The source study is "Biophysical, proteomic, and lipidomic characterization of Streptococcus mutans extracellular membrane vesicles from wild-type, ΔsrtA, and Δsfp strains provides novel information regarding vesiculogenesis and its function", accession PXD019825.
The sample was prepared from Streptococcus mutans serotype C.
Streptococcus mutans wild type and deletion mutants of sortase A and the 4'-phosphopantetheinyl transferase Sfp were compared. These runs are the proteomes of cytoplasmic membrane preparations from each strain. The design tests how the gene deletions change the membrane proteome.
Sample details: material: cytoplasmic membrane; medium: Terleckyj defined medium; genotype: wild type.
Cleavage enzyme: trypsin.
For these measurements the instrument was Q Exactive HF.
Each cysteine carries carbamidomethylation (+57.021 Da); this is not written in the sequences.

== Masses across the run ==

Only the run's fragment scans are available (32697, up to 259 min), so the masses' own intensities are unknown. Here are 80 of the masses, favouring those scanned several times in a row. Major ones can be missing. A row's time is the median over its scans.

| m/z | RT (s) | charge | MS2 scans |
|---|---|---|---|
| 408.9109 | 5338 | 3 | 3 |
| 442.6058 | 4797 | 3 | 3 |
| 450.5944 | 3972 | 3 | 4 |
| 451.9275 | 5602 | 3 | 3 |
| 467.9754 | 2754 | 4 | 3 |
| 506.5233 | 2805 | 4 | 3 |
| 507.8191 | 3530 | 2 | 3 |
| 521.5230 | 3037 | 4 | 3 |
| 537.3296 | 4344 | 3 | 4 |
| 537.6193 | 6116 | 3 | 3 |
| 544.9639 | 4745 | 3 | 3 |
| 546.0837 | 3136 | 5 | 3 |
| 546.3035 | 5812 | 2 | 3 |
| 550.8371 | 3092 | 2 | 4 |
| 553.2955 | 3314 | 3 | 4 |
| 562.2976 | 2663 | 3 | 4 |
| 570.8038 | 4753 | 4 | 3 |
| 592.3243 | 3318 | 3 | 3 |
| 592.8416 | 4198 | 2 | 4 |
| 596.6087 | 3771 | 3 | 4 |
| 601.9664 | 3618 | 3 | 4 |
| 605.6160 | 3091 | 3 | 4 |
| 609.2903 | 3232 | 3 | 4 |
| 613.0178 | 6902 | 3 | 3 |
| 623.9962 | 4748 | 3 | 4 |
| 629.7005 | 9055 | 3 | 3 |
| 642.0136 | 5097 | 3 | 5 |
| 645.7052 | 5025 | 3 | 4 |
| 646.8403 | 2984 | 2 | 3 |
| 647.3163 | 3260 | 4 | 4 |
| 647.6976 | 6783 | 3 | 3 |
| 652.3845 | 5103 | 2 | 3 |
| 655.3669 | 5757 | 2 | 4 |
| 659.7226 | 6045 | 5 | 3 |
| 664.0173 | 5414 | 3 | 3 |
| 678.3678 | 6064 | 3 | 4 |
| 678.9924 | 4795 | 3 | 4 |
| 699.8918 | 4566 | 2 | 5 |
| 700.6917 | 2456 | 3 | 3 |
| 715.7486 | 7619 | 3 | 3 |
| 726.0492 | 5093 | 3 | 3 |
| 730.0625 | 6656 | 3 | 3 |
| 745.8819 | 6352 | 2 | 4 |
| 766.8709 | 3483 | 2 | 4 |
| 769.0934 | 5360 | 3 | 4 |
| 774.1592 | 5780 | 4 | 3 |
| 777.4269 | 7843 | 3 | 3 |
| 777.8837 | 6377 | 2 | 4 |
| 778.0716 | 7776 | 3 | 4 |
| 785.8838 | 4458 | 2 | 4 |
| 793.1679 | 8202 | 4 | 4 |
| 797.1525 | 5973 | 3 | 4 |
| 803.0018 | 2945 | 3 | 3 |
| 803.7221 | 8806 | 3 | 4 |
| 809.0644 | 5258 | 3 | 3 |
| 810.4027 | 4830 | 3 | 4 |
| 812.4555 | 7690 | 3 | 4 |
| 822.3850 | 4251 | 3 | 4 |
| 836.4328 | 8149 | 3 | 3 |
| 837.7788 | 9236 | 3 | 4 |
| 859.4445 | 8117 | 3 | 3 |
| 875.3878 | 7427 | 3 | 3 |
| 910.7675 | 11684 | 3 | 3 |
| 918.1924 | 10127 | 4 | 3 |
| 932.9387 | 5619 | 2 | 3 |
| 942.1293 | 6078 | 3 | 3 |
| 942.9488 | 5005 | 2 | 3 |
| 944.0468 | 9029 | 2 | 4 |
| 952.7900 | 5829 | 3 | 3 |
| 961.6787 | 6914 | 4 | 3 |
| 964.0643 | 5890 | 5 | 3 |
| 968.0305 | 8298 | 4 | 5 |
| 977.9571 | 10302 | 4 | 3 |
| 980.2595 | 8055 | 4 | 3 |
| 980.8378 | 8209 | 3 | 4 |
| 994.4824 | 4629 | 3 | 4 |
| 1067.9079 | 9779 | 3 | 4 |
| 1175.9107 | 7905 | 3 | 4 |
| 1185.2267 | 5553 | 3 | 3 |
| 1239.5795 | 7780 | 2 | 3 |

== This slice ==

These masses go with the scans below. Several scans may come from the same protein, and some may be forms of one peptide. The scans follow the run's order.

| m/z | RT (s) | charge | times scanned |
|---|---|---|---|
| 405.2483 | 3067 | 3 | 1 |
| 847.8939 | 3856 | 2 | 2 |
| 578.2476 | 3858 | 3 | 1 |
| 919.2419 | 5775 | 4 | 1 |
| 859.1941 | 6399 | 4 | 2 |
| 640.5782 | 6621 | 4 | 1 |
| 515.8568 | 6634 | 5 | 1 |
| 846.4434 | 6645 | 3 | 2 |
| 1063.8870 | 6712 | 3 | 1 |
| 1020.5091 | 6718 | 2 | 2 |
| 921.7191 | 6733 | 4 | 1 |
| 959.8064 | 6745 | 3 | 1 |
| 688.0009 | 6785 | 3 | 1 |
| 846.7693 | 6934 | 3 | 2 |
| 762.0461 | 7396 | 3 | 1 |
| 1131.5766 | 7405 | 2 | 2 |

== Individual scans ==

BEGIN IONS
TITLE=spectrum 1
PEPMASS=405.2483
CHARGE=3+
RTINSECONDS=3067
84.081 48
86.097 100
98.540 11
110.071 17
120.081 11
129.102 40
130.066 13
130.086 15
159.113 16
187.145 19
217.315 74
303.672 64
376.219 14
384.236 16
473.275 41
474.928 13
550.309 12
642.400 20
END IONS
Suggested sequence: TIKLWVPTGAK
Estimated probability: 90%
Not ruled out: none in contention
Protein: Maltose/maltodextrin ABC transporter, sugar-binding protein MalX (malX, Q8DT28)
Peak assignments: 86.097 = imm(L/I), 84.081 = imm(K-NH3), 473.275 = y5+, 129.102 = y1-H2O+, 642.400 = b5+, 187.145 = a2+, 130.086 = y1-NH3+, 376.219 = y4+

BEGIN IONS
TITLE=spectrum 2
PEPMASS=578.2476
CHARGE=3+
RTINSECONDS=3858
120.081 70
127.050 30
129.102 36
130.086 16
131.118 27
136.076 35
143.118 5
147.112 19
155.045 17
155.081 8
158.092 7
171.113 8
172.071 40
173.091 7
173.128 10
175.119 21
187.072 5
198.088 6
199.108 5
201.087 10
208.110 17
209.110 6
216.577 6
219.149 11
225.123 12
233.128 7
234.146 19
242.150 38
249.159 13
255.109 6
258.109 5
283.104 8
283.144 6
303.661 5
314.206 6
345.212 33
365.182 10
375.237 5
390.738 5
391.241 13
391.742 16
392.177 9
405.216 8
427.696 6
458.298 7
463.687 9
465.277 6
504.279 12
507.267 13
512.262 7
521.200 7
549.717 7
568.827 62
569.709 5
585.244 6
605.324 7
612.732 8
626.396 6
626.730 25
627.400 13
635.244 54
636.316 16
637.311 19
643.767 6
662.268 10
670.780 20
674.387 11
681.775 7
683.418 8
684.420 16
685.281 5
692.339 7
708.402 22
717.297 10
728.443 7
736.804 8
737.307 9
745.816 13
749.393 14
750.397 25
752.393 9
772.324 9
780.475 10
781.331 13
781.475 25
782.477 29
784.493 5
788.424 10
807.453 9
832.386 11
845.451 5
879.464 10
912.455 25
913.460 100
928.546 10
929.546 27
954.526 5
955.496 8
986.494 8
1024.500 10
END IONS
Suggested sequence: GNAGFVNLDDNNVMSK with a calcium ion in place of two protons (+37.947 Da) (unlocalised)
Estimated probability: 90%
Not ruled out: none in contention
Protein: Maltose/maltodextrin ABC transporter, sugar-binding protein MalX (malX, Q8DT28)
Peak assignments: 120.081 = imm(F), 172.071 = b2+, 129.102 = y1-H2O+, 234.146 = y2+, 147.112 = y1+, 155.045 = b2-NH3+, 130.086 = y1-NH3+, 745.816 = y13++, 781.331 = y14++, 717.297 = y12++, 365.182 = y3+, 772.324 = y14-H2O++, 737.307 = y13-NH3++, 283.104 = b4-NH3+, 736.804 = y13-H2O++, 692.339 = y6+, 643.767 = y11++

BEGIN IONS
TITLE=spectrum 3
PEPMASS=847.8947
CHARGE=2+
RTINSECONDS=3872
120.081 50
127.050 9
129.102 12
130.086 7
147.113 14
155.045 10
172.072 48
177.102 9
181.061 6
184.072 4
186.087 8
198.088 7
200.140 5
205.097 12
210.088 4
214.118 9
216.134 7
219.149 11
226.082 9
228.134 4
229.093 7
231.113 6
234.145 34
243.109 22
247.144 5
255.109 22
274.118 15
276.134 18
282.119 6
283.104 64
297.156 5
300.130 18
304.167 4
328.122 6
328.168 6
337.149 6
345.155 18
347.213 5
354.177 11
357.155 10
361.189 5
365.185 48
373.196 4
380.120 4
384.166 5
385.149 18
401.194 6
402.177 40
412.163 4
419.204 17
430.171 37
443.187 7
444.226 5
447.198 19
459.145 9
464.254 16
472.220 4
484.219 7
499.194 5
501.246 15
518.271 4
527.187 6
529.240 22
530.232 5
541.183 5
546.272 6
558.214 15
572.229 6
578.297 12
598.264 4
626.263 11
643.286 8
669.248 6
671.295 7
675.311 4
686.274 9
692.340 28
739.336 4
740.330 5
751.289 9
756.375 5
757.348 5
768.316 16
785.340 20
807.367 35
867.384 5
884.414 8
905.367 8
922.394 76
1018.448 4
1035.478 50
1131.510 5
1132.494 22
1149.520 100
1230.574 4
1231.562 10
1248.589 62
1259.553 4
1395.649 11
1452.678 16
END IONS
Against scan 2, the neutral mass is about 37.95 Da lighter. Recurring here: that scan's b2+, y1+, y2+, y3+ and y6+.
Suggested sequence: GNAGFVNLDDNNVMSK
Estimated probability: 99%
Not ruled out: none in contention
Protein: Maltose/maltodextrin ABC transporter, sugar-binding protein MalX (malX, Q8DT28)
Peak assignments: 1149.520 = y10+, 922.394 = y8+, 283.104 = b4-NH3+, 1248.589 = y11+, 120.081 = imm(F), 1035.478 = y9+, 172.072 = b2+, 365.185 = y3+, 430.171 = b5-NH3+, 807.367 = y7+, 234.145 = y2+, 692.340 = y6+, 1132.494 = y10-NH3+, 529.240 = b6-NH3+, 243.109 = b3+, 447.198 = b5+, 300.130 = b4+, 276.134 = internal-AGF, 419.204 = a5+, 464.254 = y4+, 1452.678 = y13+, 147.113 = y1+, 129.102 = y1-H2O+, 205.097 = internal-GF, 578.297 = y5+, 1395.649 = y12+, 219.149 = internal-FV-CO, 1231.562 = y11-NH3+, 155.045 = b2-NH3+, 177.102 = internal-GF-CO, 459.145 = internal-DDNN, 226.082 = b3-NH3+, 214.118 = internal-VN, 186.087 = internal-NA, 905.367 = y8-NH3+, 643.286 = b7-NH3+, 229.093 = internal-NN, 443.187 = internal-DNNV, 216.134 = y2-H2O+, 130.086 = y1-NH3+, 546.272 = b6+, 282.119 = b4-H2O+, 361.189 = internal-FVN, 1131.510 = y10-H2O+, 247.144 = internal-FV, 200.140 = internal-NL-CO, 228.134 = internal-NL, 304.167 = internal-GFV, 518.271 = a6+, 1018.448 = y9-NH3+, 675.311 = y6-NH3+, 1230.574 = y11-H2O+

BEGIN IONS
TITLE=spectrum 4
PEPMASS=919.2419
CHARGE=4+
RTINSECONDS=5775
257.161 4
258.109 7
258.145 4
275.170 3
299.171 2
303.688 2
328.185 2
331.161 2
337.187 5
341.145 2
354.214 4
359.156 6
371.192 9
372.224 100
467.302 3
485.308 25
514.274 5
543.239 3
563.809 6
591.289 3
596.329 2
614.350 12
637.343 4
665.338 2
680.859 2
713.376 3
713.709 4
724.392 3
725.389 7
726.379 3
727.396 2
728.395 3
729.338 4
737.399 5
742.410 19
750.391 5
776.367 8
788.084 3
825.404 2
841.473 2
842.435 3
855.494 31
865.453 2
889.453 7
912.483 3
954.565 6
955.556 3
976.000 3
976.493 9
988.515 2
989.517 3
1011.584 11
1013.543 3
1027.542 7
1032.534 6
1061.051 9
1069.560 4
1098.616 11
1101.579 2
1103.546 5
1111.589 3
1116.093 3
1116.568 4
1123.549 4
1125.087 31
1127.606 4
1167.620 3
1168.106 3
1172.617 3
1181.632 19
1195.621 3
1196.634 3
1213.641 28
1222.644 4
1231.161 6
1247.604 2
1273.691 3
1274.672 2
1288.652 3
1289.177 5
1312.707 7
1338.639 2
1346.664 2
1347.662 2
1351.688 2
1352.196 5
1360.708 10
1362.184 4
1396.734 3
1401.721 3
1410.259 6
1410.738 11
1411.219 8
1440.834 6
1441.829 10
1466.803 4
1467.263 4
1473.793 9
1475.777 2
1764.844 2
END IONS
Suggested sequence: IKKDPSTAADVFSLPHDQLGQLVDSGVIQEIPQK
Estimated probability: 99%
Not ruled out: none in contention
Protein: Maltose/maltodextrin ABC transporter, sugar-binding protein MalX (malX, Q8DT28)
Peak assignments: 372.224 = y3+, 1125.087 = b21++, 855.494 = y7+, 1213.641 = y11+, 485.308 = b4+, 742.410 = y6+, 1181.632 = b22++, 614.350 = y5+, 1011.584 = y9+, 1098.616 = y10+, 1360.708 = b13+, 1061.051 = b20++, 1473.793 = b14+, 371.192 = internal-IQE, 1312.707 = y12+, 725.389 = y6-NH3+, 1027.542 = b10+, 258.109 = internal-QE, 1231.161 = b23++, 1032.534 = b19++, 563.809 = b11++, 359.156 = internal-TAAD, 954.565 = y8+, 737.399 = b14++, 514.274 = b10++, 1352.196 = b26-NH3++, 750.391 = b21+++, 637.343 = b12++, 258.145 = y2-NH3+, 354.214 = y3-H2O+, 257.161 = y2-H2O+, 1116.568 = b21-NH3++, 1222.644 = b23-NH3++, 275.170 = y2+, 976.000 = b18++, 1196.634 = y11-H2O+ 13C, 788.084 = b22+++, 467.302 = b4-H2O+, 591.289 = internal-PHDQL, 724.392 = y6-H2O+, 728.395 = b14-H2O++, 1172.617 = b22-H2O++, 1195.621 = y11-H2O+, 543.239 = internal-PSTAAD, 1401.721 = b27-NH3++, 1351.688 = b26-H2O++, 680.859 = b13++, 328.185 = internal-LVD, 331.161 = internal-STAA, 841.473 = b8+, 299.171 = internal-QLG, 1274.672 = y23++, 1101.579 = b31+++

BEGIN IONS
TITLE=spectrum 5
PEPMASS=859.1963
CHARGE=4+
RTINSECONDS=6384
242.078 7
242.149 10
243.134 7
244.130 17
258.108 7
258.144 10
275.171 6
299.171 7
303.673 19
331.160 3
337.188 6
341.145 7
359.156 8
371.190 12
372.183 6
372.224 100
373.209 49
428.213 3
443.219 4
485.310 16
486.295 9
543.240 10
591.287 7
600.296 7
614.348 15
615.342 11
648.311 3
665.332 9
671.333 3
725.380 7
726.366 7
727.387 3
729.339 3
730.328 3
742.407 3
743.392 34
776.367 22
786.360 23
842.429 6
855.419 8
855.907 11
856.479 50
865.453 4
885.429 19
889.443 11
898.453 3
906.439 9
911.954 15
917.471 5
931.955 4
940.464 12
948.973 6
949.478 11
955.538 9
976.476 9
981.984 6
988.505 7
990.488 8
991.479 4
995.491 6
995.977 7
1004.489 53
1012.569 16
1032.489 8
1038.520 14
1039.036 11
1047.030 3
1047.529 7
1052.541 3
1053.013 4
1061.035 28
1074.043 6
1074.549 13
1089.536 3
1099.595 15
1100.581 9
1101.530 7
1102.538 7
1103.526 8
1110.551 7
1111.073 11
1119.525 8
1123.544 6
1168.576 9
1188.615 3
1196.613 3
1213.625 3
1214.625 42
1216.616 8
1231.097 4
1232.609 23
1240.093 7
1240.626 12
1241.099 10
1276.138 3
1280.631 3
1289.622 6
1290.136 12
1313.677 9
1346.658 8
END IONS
Against scan 4, the neutral mass is about 240.18 Da lighter. Recurring here: scan 4's y2+, y3+ and y5+.
Suggested sequence: KDPSTAADVFSLPHDQLGQLVDSGVIQ(deam)EIPQK
Estimated probability: 95%
Not ruled out: none in contention
Protein: Maltose/maltodextrin ABC transporter, sugar-binding protein MalX (malX, Q8DT28)
Peak assignments: 372.224 = y3+, 1004.489 = b19++, 856.479 = y7+, 1214.625 = y11+, 743.392 = y6+, 1061.035 = b20++, 1232.609 = b12+, 786.360 = b8+, 885.429 = b9+, 244.130 = b2+, 1012.569 = y9+, 485.310 = y4+, 1099.595 = y10+, 911.954 = b17++, 614.348 = y5+, 940.464 = b18++, 258.144 = y2-NH3+, 242.149 = internal-QL, 543.240 = internal-PSTAAD, 1313.677 = y12+, 955.538 = y8+, 665.332 = b13++, 1032.489 = b10+, 855.419 = b16++, 359.156 = internal-TAAD, 1119.525 = b11+, 1102.538 = y31+++, 725.380 = y6-H2O+, 600.296 = b6+, 258.108 = internal-AAD, 299.171 = y5-NH3++, 1110.551 = b21++, 1101.530 = b11-H2O+, 1240.093 = b24++, 591.287 = internal-PHDQL, 995.977 = b19-NH3++, 726.366 = y6-NH3+, 243.134 = internal-IQ(deam), 275.171 = y2+, 1289.622 = b25++, 995.491 = b19-H2O++, 931.955 = b18-NH3++, 1231.097 = b24-H2O++, 443.219 = b9++, 428.213 = b4+, 1196.613 = y11-H2O+, 671.333 = b7+, 331.160 = internal-STAA, 1280.631 = b25-H2O++, 648.311 = internal-PHDQLG

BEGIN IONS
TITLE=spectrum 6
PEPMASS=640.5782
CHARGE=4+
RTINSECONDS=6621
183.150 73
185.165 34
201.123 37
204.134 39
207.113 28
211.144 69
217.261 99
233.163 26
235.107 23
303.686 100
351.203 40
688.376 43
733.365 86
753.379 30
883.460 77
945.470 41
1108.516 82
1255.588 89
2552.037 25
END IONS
Suggested sequence: FKQVNAYATAPLFYSVGDTLFGK and a sodium ion in place of a proton (+21.982 Da), position not fixed by the fragments
Estimated probability: 40%
Not ruled out: none in contention
Protein: Maltose/maltodextrin ABC transporter, sugar-binding protein MalX (malX, Q8DT28), if the peptide is right
Peak assignments: 1255.588 = y11+, 733.365 = y13++, 1108.516 = y10+, 183.150 = internal-PL-CO, 211.144 = internal-PL, 688.376 = b6+, 945.470 = y9+, 351.203 = y3+, 204.134 = y2+, 207.113 = internal-AY-CO, 235.107 = internal-AY

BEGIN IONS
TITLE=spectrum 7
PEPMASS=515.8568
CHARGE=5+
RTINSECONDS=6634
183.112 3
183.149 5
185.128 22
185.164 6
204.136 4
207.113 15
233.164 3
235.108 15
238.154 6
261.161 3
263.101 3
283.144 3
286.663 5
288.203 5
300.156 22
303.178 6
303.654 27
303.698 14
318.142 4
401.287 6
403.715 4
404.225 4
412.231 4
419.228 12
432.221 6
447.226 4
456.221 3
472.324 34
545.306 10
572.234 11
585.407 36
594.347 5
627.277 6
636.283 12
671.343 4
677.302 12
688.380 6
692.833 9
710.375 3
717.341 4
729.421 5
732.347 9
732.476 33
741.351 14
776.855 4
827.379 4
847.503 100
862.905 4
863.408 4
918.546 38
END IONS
Suggested sequence: FKQVNAYATAPLFYSVGDTLFGK and a calcium ion in place of two protons (+37.947 Da), position not fixed by the fragments
Estimated probability: 40%
Not ruled out: none in contention
Protein: Maltose/maltodextrin ABC transporter, sugar-binding protein MalX (malX, Q8DT28), if the peptide is right
Peak assignments: 741.351 = y13++, 636.283 = y11++, 692.833 = y12++, 732.347 = y13-H2O++, 688.380 = b6+, 627.277 = y11-H2O++, 827.379 = y15++, 863.408 = y16++ 13C, 404.225 = b3+, 671.343 = b6-NH3+, 204.136 = y2+, 862.905 = y16++

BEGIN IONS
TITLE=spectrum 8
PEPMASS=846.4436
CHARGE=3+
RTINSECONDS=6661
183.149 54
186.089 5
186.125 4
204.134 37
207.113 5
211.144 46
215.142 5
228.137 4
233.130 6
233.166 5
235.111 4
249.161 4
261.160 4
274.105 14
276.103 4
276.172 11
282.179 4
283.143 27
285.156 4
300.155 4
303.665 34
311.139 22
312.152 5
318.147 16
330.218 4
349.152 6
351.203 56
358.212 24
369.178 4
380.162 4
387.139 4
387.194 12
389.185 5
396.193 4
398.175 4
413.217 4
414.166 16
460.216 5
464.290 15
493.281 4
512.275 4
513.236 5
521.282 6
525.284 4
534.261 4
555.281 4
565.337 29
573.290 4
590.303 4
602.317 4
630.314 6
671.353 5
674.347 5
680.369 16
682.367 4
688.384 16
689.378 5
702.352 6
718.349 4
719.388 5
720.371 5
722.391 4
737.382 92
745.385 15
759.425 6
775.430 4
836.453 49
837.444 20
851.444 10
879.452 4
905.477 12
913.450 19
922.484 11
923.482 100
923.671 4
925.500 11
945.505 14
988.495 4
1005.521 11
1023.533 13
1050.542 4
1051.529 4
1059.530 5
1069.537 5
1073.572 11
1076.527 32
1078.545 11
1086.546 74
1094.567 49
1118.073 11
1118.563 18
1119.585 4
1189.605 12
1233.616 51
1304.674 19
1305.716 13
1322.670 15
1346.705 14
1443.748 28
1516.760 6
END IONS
Suggested sequence: FKQVNAYATAPLFYSVGDTLFGK
Estimated probability: 99%
Not ruled out: none in contention
Protein: Maltose/maltodextrin ABC transporter, sugar-binding protein MalX (malX, Q8DT28)
Peak assignments: 923.482 = y9+, 737.382 = y7+, 1086.546 = y10+, 351.203 = y3+, 183.149 = internal-PL-CO, 1233.616 = y11+, 1094.567 = b10+, 836.453 = y8+, 211.144 = internal-PL, 204.134 = y2+, 565.337 = y5+, 1443.748 = y13+, 283.143 = internal-FY-CO, 358.212 = internal-PLF, 311.139 = internal-FY, 680.369 = y6+, 688.384 = b6+, 464.290 = y4+, 1346.705 = y12+, 274.105 = internal-GDT, 1023.533 = b9+, 905.477 = y9-H2O+, 276.172 = b2+, 1005.521 = b9-H2O+, 922.484 = b8+, 851.444 = b7+, 349.152 = internal-NAY, 186.089 = internal-NA, 215.142 = internal-TL, 1069.537 = y10-NH3+, 720.371 = y7-NH3+, 671.353 = b6-NH3+, 233.166 = internal-LF-CO, 207.113 = internal-AY-CO, 235.111 = internal-AY, 380.162 = internal-FYS-H2O, 261.160 = internal-LF, 228.137 = internal-QV, 398.175 = internal-FYS, 722.391 = y13++, 186.125 = y2-H2O+, 413.217 = internal-QVNA, 512.275 = b9++, 285.156 = internal-VNA

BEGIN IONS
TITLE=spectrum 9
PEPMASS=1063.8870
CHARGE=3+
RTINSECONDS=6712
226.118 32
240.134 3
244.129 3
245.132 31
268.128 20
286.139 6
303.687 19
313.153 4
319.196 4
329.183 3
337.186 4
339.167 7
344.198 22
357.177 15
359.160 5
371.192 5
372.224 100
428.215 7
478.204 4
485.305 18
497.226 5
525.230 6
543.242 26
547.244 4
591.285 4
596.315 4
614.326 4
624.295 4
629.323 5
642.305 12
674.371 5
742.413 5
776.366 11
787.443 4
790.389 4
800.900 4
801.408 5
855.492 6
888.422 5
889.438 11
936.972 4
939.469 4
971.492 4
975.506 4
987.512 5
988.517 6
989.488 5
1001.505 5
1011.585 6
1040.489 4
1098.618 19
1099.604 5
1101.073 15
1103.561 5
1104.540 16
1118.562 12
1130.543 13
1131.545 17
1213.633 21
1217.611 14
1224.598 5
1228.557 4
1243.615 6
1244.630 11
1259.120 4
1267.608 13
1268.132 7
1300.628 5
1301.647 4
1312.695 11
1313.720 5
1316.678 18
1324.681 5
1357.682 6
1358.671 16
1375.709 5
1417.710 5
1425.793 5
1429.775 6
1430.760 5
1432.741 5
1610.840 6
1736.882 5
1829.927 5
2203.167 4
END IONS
Compared with scan 4, the neutral mass is about 484.30 Da lighter. Shared peaks include scan 4's y3+, y6+, y7+, y9+, y10+, y11+ and y12+. Shifted by that mass, divided by the ion's charge: scan 4's b8+ to 357.177 (b4+ here), b10+ to 543.242 (b6+ here), b14+ to 989.488 (b10+ here), b19++ to 790.389 (b15++ here), b22++ to 939.469 (b18++ here).
Suggested sequence: PSTAADVFSLPHDQLGQLVDSGVIQEIPQK
Estimated probability: 99%
Not ruled out: none in contention
Protein: Maltose/maltodextrin ABC transporter, sugar-binding protein MalX (malX, Q8DT28)
Peak assignments: 372.224 = y3+, 226.118 = internal-PQ, 543.242 = b6+, 1213.633 = y11+, 268.128 = b3-H2O+, 1098.618 = y10+, 485.305 = y4+, 357.177 = b4+, 1101.073 = y20++, 1118.562 = b22++, 642.305 = b7+, 1312.695 = y12+, 339.167 = b4-H2O+, 428.215 = b5+, 525.230 = b6-H2O+, 286.139 = b3+, 855.492 = y7+, 1011.585 = y9+, 1425.793 = y13+, 371.192 = internal-IQE, 989.488 = b10+, 742.413 = y6+, 591.285 = internal-PHDQL, 975.506 = y18-NH3++, 971.492 = b10-H2O+, 939.469 = b18++, 790.389 = b15++, 478.204 = internal-PHDQ, 624.295 = b7-H2O+, 244.129 = internal-TAA, 329.183 = a4+

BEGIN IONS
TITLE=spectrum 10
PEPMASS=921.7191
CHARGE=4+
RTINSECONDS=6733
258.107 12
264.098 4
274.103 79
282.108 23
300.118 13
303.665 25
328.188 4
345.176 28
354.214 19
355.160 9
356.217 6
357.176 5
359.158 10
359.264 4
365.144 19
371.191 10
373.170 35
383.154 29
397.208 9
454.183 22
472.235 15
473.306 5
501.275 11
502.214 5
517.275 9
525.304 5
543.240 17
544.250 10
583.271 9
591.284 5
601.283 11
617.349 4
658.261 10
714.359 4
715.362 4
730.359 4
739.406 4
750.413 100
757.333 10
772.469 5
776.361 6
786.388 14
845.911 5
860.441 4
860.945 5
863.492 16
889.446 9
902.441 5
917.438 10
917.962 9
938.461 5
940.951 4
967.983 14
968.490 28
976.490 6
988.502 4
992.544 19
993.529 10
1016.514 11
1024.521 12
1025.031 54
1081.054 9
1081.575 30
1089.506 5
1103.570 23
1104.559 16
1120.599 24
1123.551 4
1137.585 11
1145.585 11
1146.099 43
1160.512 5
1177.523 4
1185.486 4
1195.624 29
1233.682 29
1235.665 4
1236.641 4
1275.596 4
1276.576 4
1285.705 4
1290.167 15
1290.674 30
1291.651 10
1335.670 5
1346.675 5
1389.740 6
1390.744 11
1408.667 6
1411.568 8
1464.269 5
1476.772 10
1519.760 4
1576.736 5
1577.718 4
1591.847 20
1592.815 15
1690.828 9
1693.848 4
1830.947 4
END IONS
Suggested sequence: DPSTAADVFSLPHDQ(deam)LGQLVDSGVIQEIPQKYSK
Estimated probability: 25%
Not ruled out: DPSTAADVFSLPHDQLGQ(deam)LVDSGVIQEIPQKYSK (confidence 25%); DPSTAADVFSLPHDQLGQLVDSGVIQEIPQKYSK selected as M+1 (confidence 20%)
Protein: Maltose/maltodextrin ABC transporter, sugar-binding protein MalX (malX, Q8DT28), if the peptide is right
Peak assignments for the leading candidate: 750.413 = y6+, 1290.674 = y23++, 1233.682 = y10+, 383.154 = b4-H2O+, 1120.599 = y9+, 1103.570 = y9-NH3+, 282.108 = b3-H2O+, 1591.847 = y14+, 992.544 = y8+, 354.214 = internal-PQK, 543.240 = b6+, 863.492 = y7+, 300.118 = b3+, 258.107 = internal-AAD, 1390.744 = y25++, 359.158 = internal-TAAD, 757.333 = b8+, 371.191 = internal-IQE, 658.261 = b7+, 517.275 = internal-PQKY, 397.208 = y3+, 1464.269 = y26++, 525.304 = y4+, 1346.675 = b26++, 357.176 = internal-PSTA, 940.951 = b18++, 617.349 = y10++, 328.188 = internal-LVD

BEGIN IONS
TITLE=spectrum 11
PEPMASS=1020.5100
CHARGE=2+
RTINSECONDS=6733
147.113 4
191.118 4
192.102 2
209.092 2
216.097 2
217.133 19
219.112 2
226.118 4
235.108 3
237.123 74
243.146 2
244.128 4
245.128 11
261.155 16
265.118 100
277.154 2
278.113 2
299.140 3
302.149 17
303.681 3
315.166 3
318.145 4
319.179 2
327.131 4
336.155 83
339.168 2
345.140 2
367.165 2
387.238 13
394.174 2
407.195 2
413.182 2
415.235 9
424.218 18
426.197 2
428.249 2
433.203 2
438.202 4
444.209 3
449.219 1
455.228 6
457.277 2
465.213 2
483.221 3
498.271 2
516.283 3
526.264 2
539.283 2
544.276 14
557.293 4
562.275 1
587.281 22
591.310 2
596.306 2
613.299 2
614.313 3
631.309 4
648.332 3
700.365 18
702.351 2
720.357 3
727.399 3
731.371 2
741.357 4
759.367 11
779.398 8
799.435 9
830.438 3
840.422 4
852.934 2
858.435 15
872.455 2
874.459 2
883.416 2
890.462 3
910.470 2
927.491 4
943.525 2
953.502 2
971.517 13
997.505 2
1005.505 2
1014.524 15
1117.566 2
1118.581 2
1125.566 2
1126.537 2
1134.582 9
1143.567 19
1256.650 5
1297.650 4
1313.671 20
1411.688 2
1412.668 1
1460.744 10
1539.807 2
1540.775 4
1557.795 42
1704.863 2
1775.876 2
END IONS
Suggested sequence: TYAFPFGIESQVLYYNK
Estimated probability: 99%
Not ruled out: none in contention
Protein: Maltose/maltodextrin ABC transporter, sugar-binding protein MalX (malX, Q8DT28)
Peak assignments: 265.118 = b2+, 336.155 = b3+, 237.123 = a2+, 1557.795 = y13+, 587.281 = y4+, 1313.671 = y11+, 1143.567 = y9+, 217.133 = internal-FP-CO, 424.218 = y3+, 700.365 = y5+, 302.149 = internal-PFG, 261.155 = y2+, 1014.524 = y8+, 544.276 = internal-PFGIE, 245.128 = internal-FP, 1460.744 = y12+, 799.435 = y6+, 415.235 = internal-PFGI, 779.398 = y13++, 455.228 = a4+, 1256.650 = y10+, 191.118 = internal-AF-CO, 1540.775 = y13-NH3+, 244.128 = y2-NH3+, 147.113 = y1+, 631.309 = internal-PFGIES, 318.145 = b3-H2O+, 327.131 = internal-YY, 927.491 = y7+, 648.332 = y11-H2O++, 483.221 = b4+, 444.209 = internal-ESQV, 299.140 = internal-YY-CO, 235.108 = internal-YA, 315.166 = internal-SQV, 345.140 = internal-ESQ, 278.113 = internal-YN, 219.112 = internal-AF, 1704.863 = y14+, 910.470 = y7-NH3+, 1126.537 = y9-NH3+, 277.154 = internal-LY, 216.097 = internal-SQ, 852.934 = y14++, 539.283 = internal-VLYY, 1125.566 = y9-H2O+, 407.195 = y3-NH3+, 243.146 = y2-H2O+, 428.249 = internal-SQVL, 465.213 = b4-H2O+, 997.505 = y8-NH3+, 449.219 = internal-FPFG

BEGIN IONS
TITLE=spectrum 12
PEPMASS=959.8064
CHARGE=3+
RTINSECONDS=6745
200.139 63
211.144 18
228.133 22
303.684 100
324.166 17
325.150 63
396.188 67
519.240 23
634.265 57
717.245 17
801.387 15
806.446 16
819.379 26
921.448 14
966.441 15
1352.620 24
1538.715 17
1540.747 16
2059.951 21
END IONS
Suggested sequence: QVNAYATAPLFYSVGDTLFGKN(deam)GEDAK
Estimated probability: 90%
Not ruled out: none in contention
Protein: Maltose/maltodextrin ABC transporter, sugar-binding protein MalX (malX, Q8DT28)
Peak assignments: 396.188 = b4-NH3+, 325.150 = b3-NH3+, 200.139 = a2+, 634.265 = y6+, 819.379 = y8+, 1352.620 = y13+, 519.240 = y5+, 228.133 = b2+, 211.144 = internal-PL, 324.166 = b3-H2O+, 1538.715 = y15+, 801.387 = b8-H2O+, 966.441 = y9+

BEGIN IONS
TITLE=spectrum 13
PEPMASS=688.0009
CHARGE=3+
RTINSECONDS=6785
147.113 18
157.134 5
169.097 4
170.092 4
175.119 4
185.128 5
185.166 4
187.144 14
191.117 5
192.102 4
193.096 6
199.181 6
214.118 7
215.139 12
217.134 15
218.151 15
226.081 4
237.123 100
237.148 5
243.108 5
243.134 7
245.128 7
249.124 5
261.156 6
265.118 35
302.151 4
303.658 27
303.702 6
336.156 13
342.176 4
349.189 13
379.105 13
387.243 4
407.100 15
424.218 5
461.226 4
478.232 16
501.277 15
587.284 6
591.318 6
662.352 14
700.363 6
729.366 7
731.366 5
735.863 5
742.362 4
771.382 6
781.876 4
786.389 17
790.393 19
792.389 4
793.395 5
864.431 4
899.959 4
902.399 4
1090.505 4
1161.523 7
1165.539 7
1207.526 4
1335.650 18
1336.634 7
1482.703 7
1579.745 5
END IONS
Against scan 11, this peptide measures about 21.98 Da heavier. Recurring here: scan 11's b2+, b3+, y1+, y2+, y3+, y4+ and y5+. Shifted by that mass, divided by the ion's charge: scan 11's y9+ to 1165.539, y11+ to 1335.650, y12+ to 1482.703, y13++ to 790.393.
Suggested sequence: TYAFPFGIESQVLYYNK with a sodium ion in place of a proton (+21.982 Da); the site is not settled
Estimated probability: 90%
Not ruled out: none in contention
Protein: Maltose/maltodextrin ABC transporter, sugar-binding protein MalX (malX, Q8DT28)
Peak assignments: 237.123 = a2+, 265.118 = b2+, 790.393 = y13++, 1335.650 = y11+, 147.113 = y1+, 217.134 = internal-FP-CO, 336.156 = b3+, 1165.539 = y9+, 1482.703 = y12+, 245.128 = internal-FP, 587.284 = y4+, 261.156 = y2+, 700.363 = y5+, 424.218 = y3+, 302.151 = internal-PFG, 781.876 = y13-NH3++, 342.176 = y5-NH3++

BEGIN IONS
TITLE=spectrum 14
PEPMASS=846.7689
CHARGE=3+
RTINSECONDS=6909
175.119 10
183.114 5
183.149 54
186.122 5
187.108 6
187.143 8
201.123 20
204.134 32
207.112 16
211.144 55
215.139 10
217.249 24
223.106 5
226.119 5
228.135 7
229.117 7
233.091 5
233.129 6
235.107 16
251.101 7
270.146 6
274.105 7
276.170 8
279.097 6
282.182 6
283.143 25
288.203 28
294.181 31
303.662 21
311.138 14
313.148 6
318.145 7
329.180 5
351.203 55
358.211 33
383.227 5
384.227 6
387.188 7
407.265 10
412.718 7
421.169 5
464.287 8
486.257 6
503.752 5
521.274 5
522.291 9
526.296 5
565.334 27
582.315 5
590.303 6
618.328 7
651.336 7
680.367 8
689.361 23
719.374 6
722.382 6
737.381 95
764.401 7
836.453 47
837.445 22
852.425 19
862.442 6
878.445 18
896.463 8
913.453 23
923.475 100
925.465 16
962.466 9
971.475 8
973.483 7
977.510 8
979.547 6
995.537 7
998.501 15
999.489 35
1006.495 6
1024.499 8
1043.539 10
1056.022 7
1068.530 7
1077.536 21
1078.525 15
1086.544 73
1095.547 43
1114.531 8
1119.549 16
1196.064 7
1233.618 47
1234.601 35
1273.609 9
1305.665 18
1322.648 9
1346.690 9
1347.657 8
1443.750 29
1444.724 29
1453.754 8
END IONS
Against scan 8, this peptide measures about 0.98 Da heavier. Shared peaks include that scan's y6+, y7+, y8+, y10+, y11+, y12+, y13+ and y13++. Shifted by that mass: that scan's b6+ to 689.361, b7+ to 852.425, b9+ to 1024.499, b10+ to 1095.547.
Suggested sequence: FKQVN(deam)AYATAPLFYSVGDTLFGK
Estimated probability: 70%
Not ruled out: FKQ(deam)VNAYATAPLFYSVGDTLFGK (confidence 25%)
Protein: Maltose/maltodextrin ABC transporter, sugar-binding protein MalX (malX, Q8DT28)
Peak assignments for the leading candidate: 737.381 = y7+, 1086.544 = y10+, 211.144 = internal-PL, 351.203 = y3+, 183.149 = internal-PL-CO, 1233.618 = y11+, 836.453 = y8+, 1095.547 = b10+, 358.211 = internal-PLF, 204.134 = y2+, 1443.750 = y13+, 565.334 = y5+, 283.143 = internal-FY-CO, 689.361 = b6+, 1077.536 = b10-H2O+, 852.425 = b7+, 207.112 = internal-AY-CO, 925.465 = y17++, 235.107 = internal-AY, 1078.525 = b10-NH3+, 311.138 = internal-FY, 215.139 = internal-TL, 1346.690 = y12+, 680.367 = y6+, 187.143 = internal-TL-CO, 276.170 = b2+, 1024.499 = b9+, 464.287 = y4+, 228.135 = internal-QV, 618.328 = b5+, 387.188 = internal-GDTL, 274.105 = internal-GDT, 251.101 = internal-YS, 1068.530 = y10-H2O+, 1006.495 = b9-H2O+, 270.146 = internal-TAP, 187.108 = y2-NH3+, 282.182 = internal-APL, 719.374 = y7-H2O+, 722.382 = y13++, 383.227 = internal-TAPL, 233.091 = internal-YS-H2O, 421.169 = internal-N(deam)AYA, 521.274 = internal-PLFY, 503.752 = b9-H2O++, 223.106 = internal-YS-CO, 186.122 = y2-H2O+

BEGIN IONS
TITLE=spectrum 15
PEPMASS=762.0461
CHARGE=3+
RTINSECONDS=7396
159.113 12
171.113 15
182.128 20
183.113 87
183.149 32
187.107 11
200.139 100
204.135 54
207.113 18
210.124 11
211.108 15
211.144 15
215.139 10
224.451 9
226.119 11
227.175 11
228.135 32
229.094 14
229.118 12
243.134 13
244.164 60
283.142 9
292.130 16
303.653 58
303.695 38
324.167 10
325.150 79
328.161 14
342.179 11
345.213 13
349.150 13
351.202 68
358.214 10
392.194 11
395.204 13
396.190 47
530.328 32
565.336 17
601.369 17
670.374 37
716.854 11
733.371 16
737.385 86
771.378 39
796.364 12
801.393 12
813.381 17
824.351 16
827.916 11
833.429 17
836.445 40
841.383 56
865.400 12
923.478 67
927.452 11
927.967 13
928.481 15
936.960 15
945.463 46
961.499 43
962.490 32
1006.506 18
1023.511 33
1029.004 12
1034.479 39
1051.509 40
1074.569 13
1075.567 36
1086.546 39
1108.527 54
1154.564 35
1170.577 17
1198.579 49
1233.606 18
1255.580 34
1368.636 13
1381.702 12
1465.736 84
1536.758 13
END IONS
Suggested sequence: not identified

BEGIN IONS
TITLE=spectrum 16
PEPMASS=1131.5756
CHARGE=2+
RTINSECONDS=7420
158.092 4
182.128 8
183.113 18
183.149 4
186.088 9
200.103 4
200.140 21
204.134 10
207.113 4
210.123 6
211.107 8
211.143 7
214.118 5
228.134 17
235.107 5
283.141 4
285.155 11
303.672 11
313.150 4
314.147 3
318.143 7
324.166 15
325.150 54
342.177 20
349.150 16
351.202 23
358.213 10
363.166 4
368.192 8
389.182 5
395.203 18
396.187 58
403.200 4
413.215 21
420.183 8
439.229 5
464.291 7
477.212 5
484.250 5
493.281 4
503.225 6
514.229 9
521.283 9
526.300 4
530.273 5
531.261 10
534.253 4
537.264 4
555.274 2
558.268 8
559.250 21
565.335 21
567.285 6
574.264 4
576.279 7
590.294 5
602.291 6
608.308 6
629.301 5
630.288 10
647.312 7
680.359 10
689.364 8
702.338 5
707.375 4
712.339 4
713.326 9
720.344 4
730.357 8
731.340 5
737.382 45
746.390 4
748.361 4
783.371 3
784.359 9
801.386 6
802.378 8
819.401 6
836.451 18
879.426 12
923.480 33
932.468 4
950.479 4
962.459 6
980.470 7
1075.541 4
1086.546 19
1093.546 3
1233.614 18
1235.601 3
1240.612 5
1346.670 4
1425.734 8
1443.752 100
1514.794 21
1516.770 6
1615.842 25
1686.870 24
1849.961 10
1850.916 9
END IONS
Relative to scan 8, the neutral mass is about 275.17 Da lighter. Recurring here: scan 8's y5+, y6+, y7+, y8+, y9+, y10+, y11+ and y13+. Moved by the same mass: scan 8's b6+ to 413.215 (b4+ here), b7+ to 576.279 (b5+ here), b8+ to 647.312 (b6+ here), b9+ to 748.361 (b7+ here), b10+ to 819.401 (b8+ here).
Suggested sequence: QVNAYATAPLFYSVGDTLFGK
Estimated probability: 99%
Not ruled out: none in contention
Protein: Maltose/maltodextrin ABC transporter, sugar-binding protein MalX (malX, Q8DT28)
Peak assignments: 1443.752 = y13+, 396.187 = b4-NH3+, 325.150 = b3-NH3+, 737.382 = y7+, 923.480 = y9+, 1615.842 = y15+, 1686.870 = y16+, 351.202 = y3+, 413.215 = b4+, 565.335 = y5+, 1514.794 = y14+, 559.250 = b5-NH3+, 200.140 = a2+, 342.177 = b3+, 1086.546 = y10+, 395.203 = b4-H2O+, 836.451 = y8+, 1233.614 = y11+, 228.134 = b2+, 349.150 = internal-NAY, 324.166 = b3-H2O+, 285.155 = internal-VNA, 204.134 = y2+, 358.213 = internal-PLF, 680.359 = y6+, 630.288 = b6-NH3+, 186.088 = internal-NA, 211.107 = b2-NH3+, 1425.734 = y13-H2O+, 558.268 = b5-H2O+, 802.378 = b8-NH3+, 730.357 = b7-H2O+, 576.279 = b5+, 647.312 = b6+, 464.291 = y4+, 211.143 = internal-PL, 819.401 = b8+, 801.386 = b8-H2O+, 608.308 = y11-H2O++, 210.123 = b2-H2O+, 629.301 = b6-H2O+, 235.107 = internal-AY, 214.118 = internal-VN, 731.340 = b7-NH3+, 748.361 = b7+, 158.092 = internal-NA-CO, 183.149 = internal-PL-CO, 707.375 = internal-PLFYSV, 207.113 = internal-AY-CO

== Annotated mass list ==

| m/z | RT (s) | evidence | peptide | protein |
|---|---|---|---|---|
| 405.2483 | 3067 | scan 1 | TIKLWVPTGAK | malX |
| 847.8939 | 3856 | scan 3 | GNAGFVNLDDNNVMSK | malX |
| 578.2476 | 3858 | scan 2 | GNAGFVNLDDNNVMSK with a calcium ion in place of two protons (+37.947 Da); the site is not settled | malX |
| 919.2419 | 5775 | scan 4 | IKKDPSTAADVFSLPHDQLGQLVDSGVIQEIPQK | malX |
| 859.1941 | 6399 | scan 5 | KDPSTAADVFSLPHDQLGQLVDSGVIQ(deam)EIPQK | malX |
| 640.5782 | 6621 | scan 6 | FKQVNAYATAPLFYSVGDTLFGK plus a sodium ion in place of a proton (+21.982 Da), site not determined (only a guess) | malX, if the peptide is right |
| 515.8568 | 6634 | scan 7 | FKQVNAYATAPLFYSVGDTLFGK, carrying a calcium ion in place of two protons (+37.947 Da) at an undetermined site (only a guess) | malX, if the peptide is right |
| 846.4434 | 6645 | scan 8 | FKQVNAYATAPLFYSVGDTLFGK | malX |
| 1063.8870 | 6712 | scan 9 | PSTAADVFSLPHDQLGQLVDSGVIQEIPQK | malX |
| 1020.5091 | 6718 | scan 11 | TYAFPFGIESQVLYYNK | malX |
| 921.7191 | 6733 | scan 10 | DPSTAADVFSLPHDQ(deam)LGQLVDSGVIQEIPQKYSK (only a guess) | malX, if the peptide is right |
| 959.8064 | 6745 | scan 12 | QVNAYATAPLFYSVGDTLFGKN(deam)GEDAK | malX |
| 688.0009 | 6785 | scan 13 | TYAFPFGIESQVLYYNK with a sodium ion in place of a proton (+21.982 Da); the site is not settled | malX |
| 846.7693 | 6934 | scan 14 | FKQVN(deam)AYATAPLFYSVGDTLFGK (site uncertain) | malX |
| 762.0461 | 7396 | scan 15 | not assigned | - |
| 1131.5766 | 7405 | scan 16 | QVNAYATAPLFYSVGDTLFGK | malX |

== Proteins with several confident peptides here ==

- Scans 1, 2, 3, 4, 5, 8, 9, 11, 12, 13, 14 and 16: 9 peptides of Maltose/maltodextrin ABC transporter, sugar-binding protein MalX (malX, Q8DT28). These scans cover residues 38-48, 80-113, 136-152, 176-204 and 225-240 of its 415 residues. Scans 6, 7 and 10 may belong here too.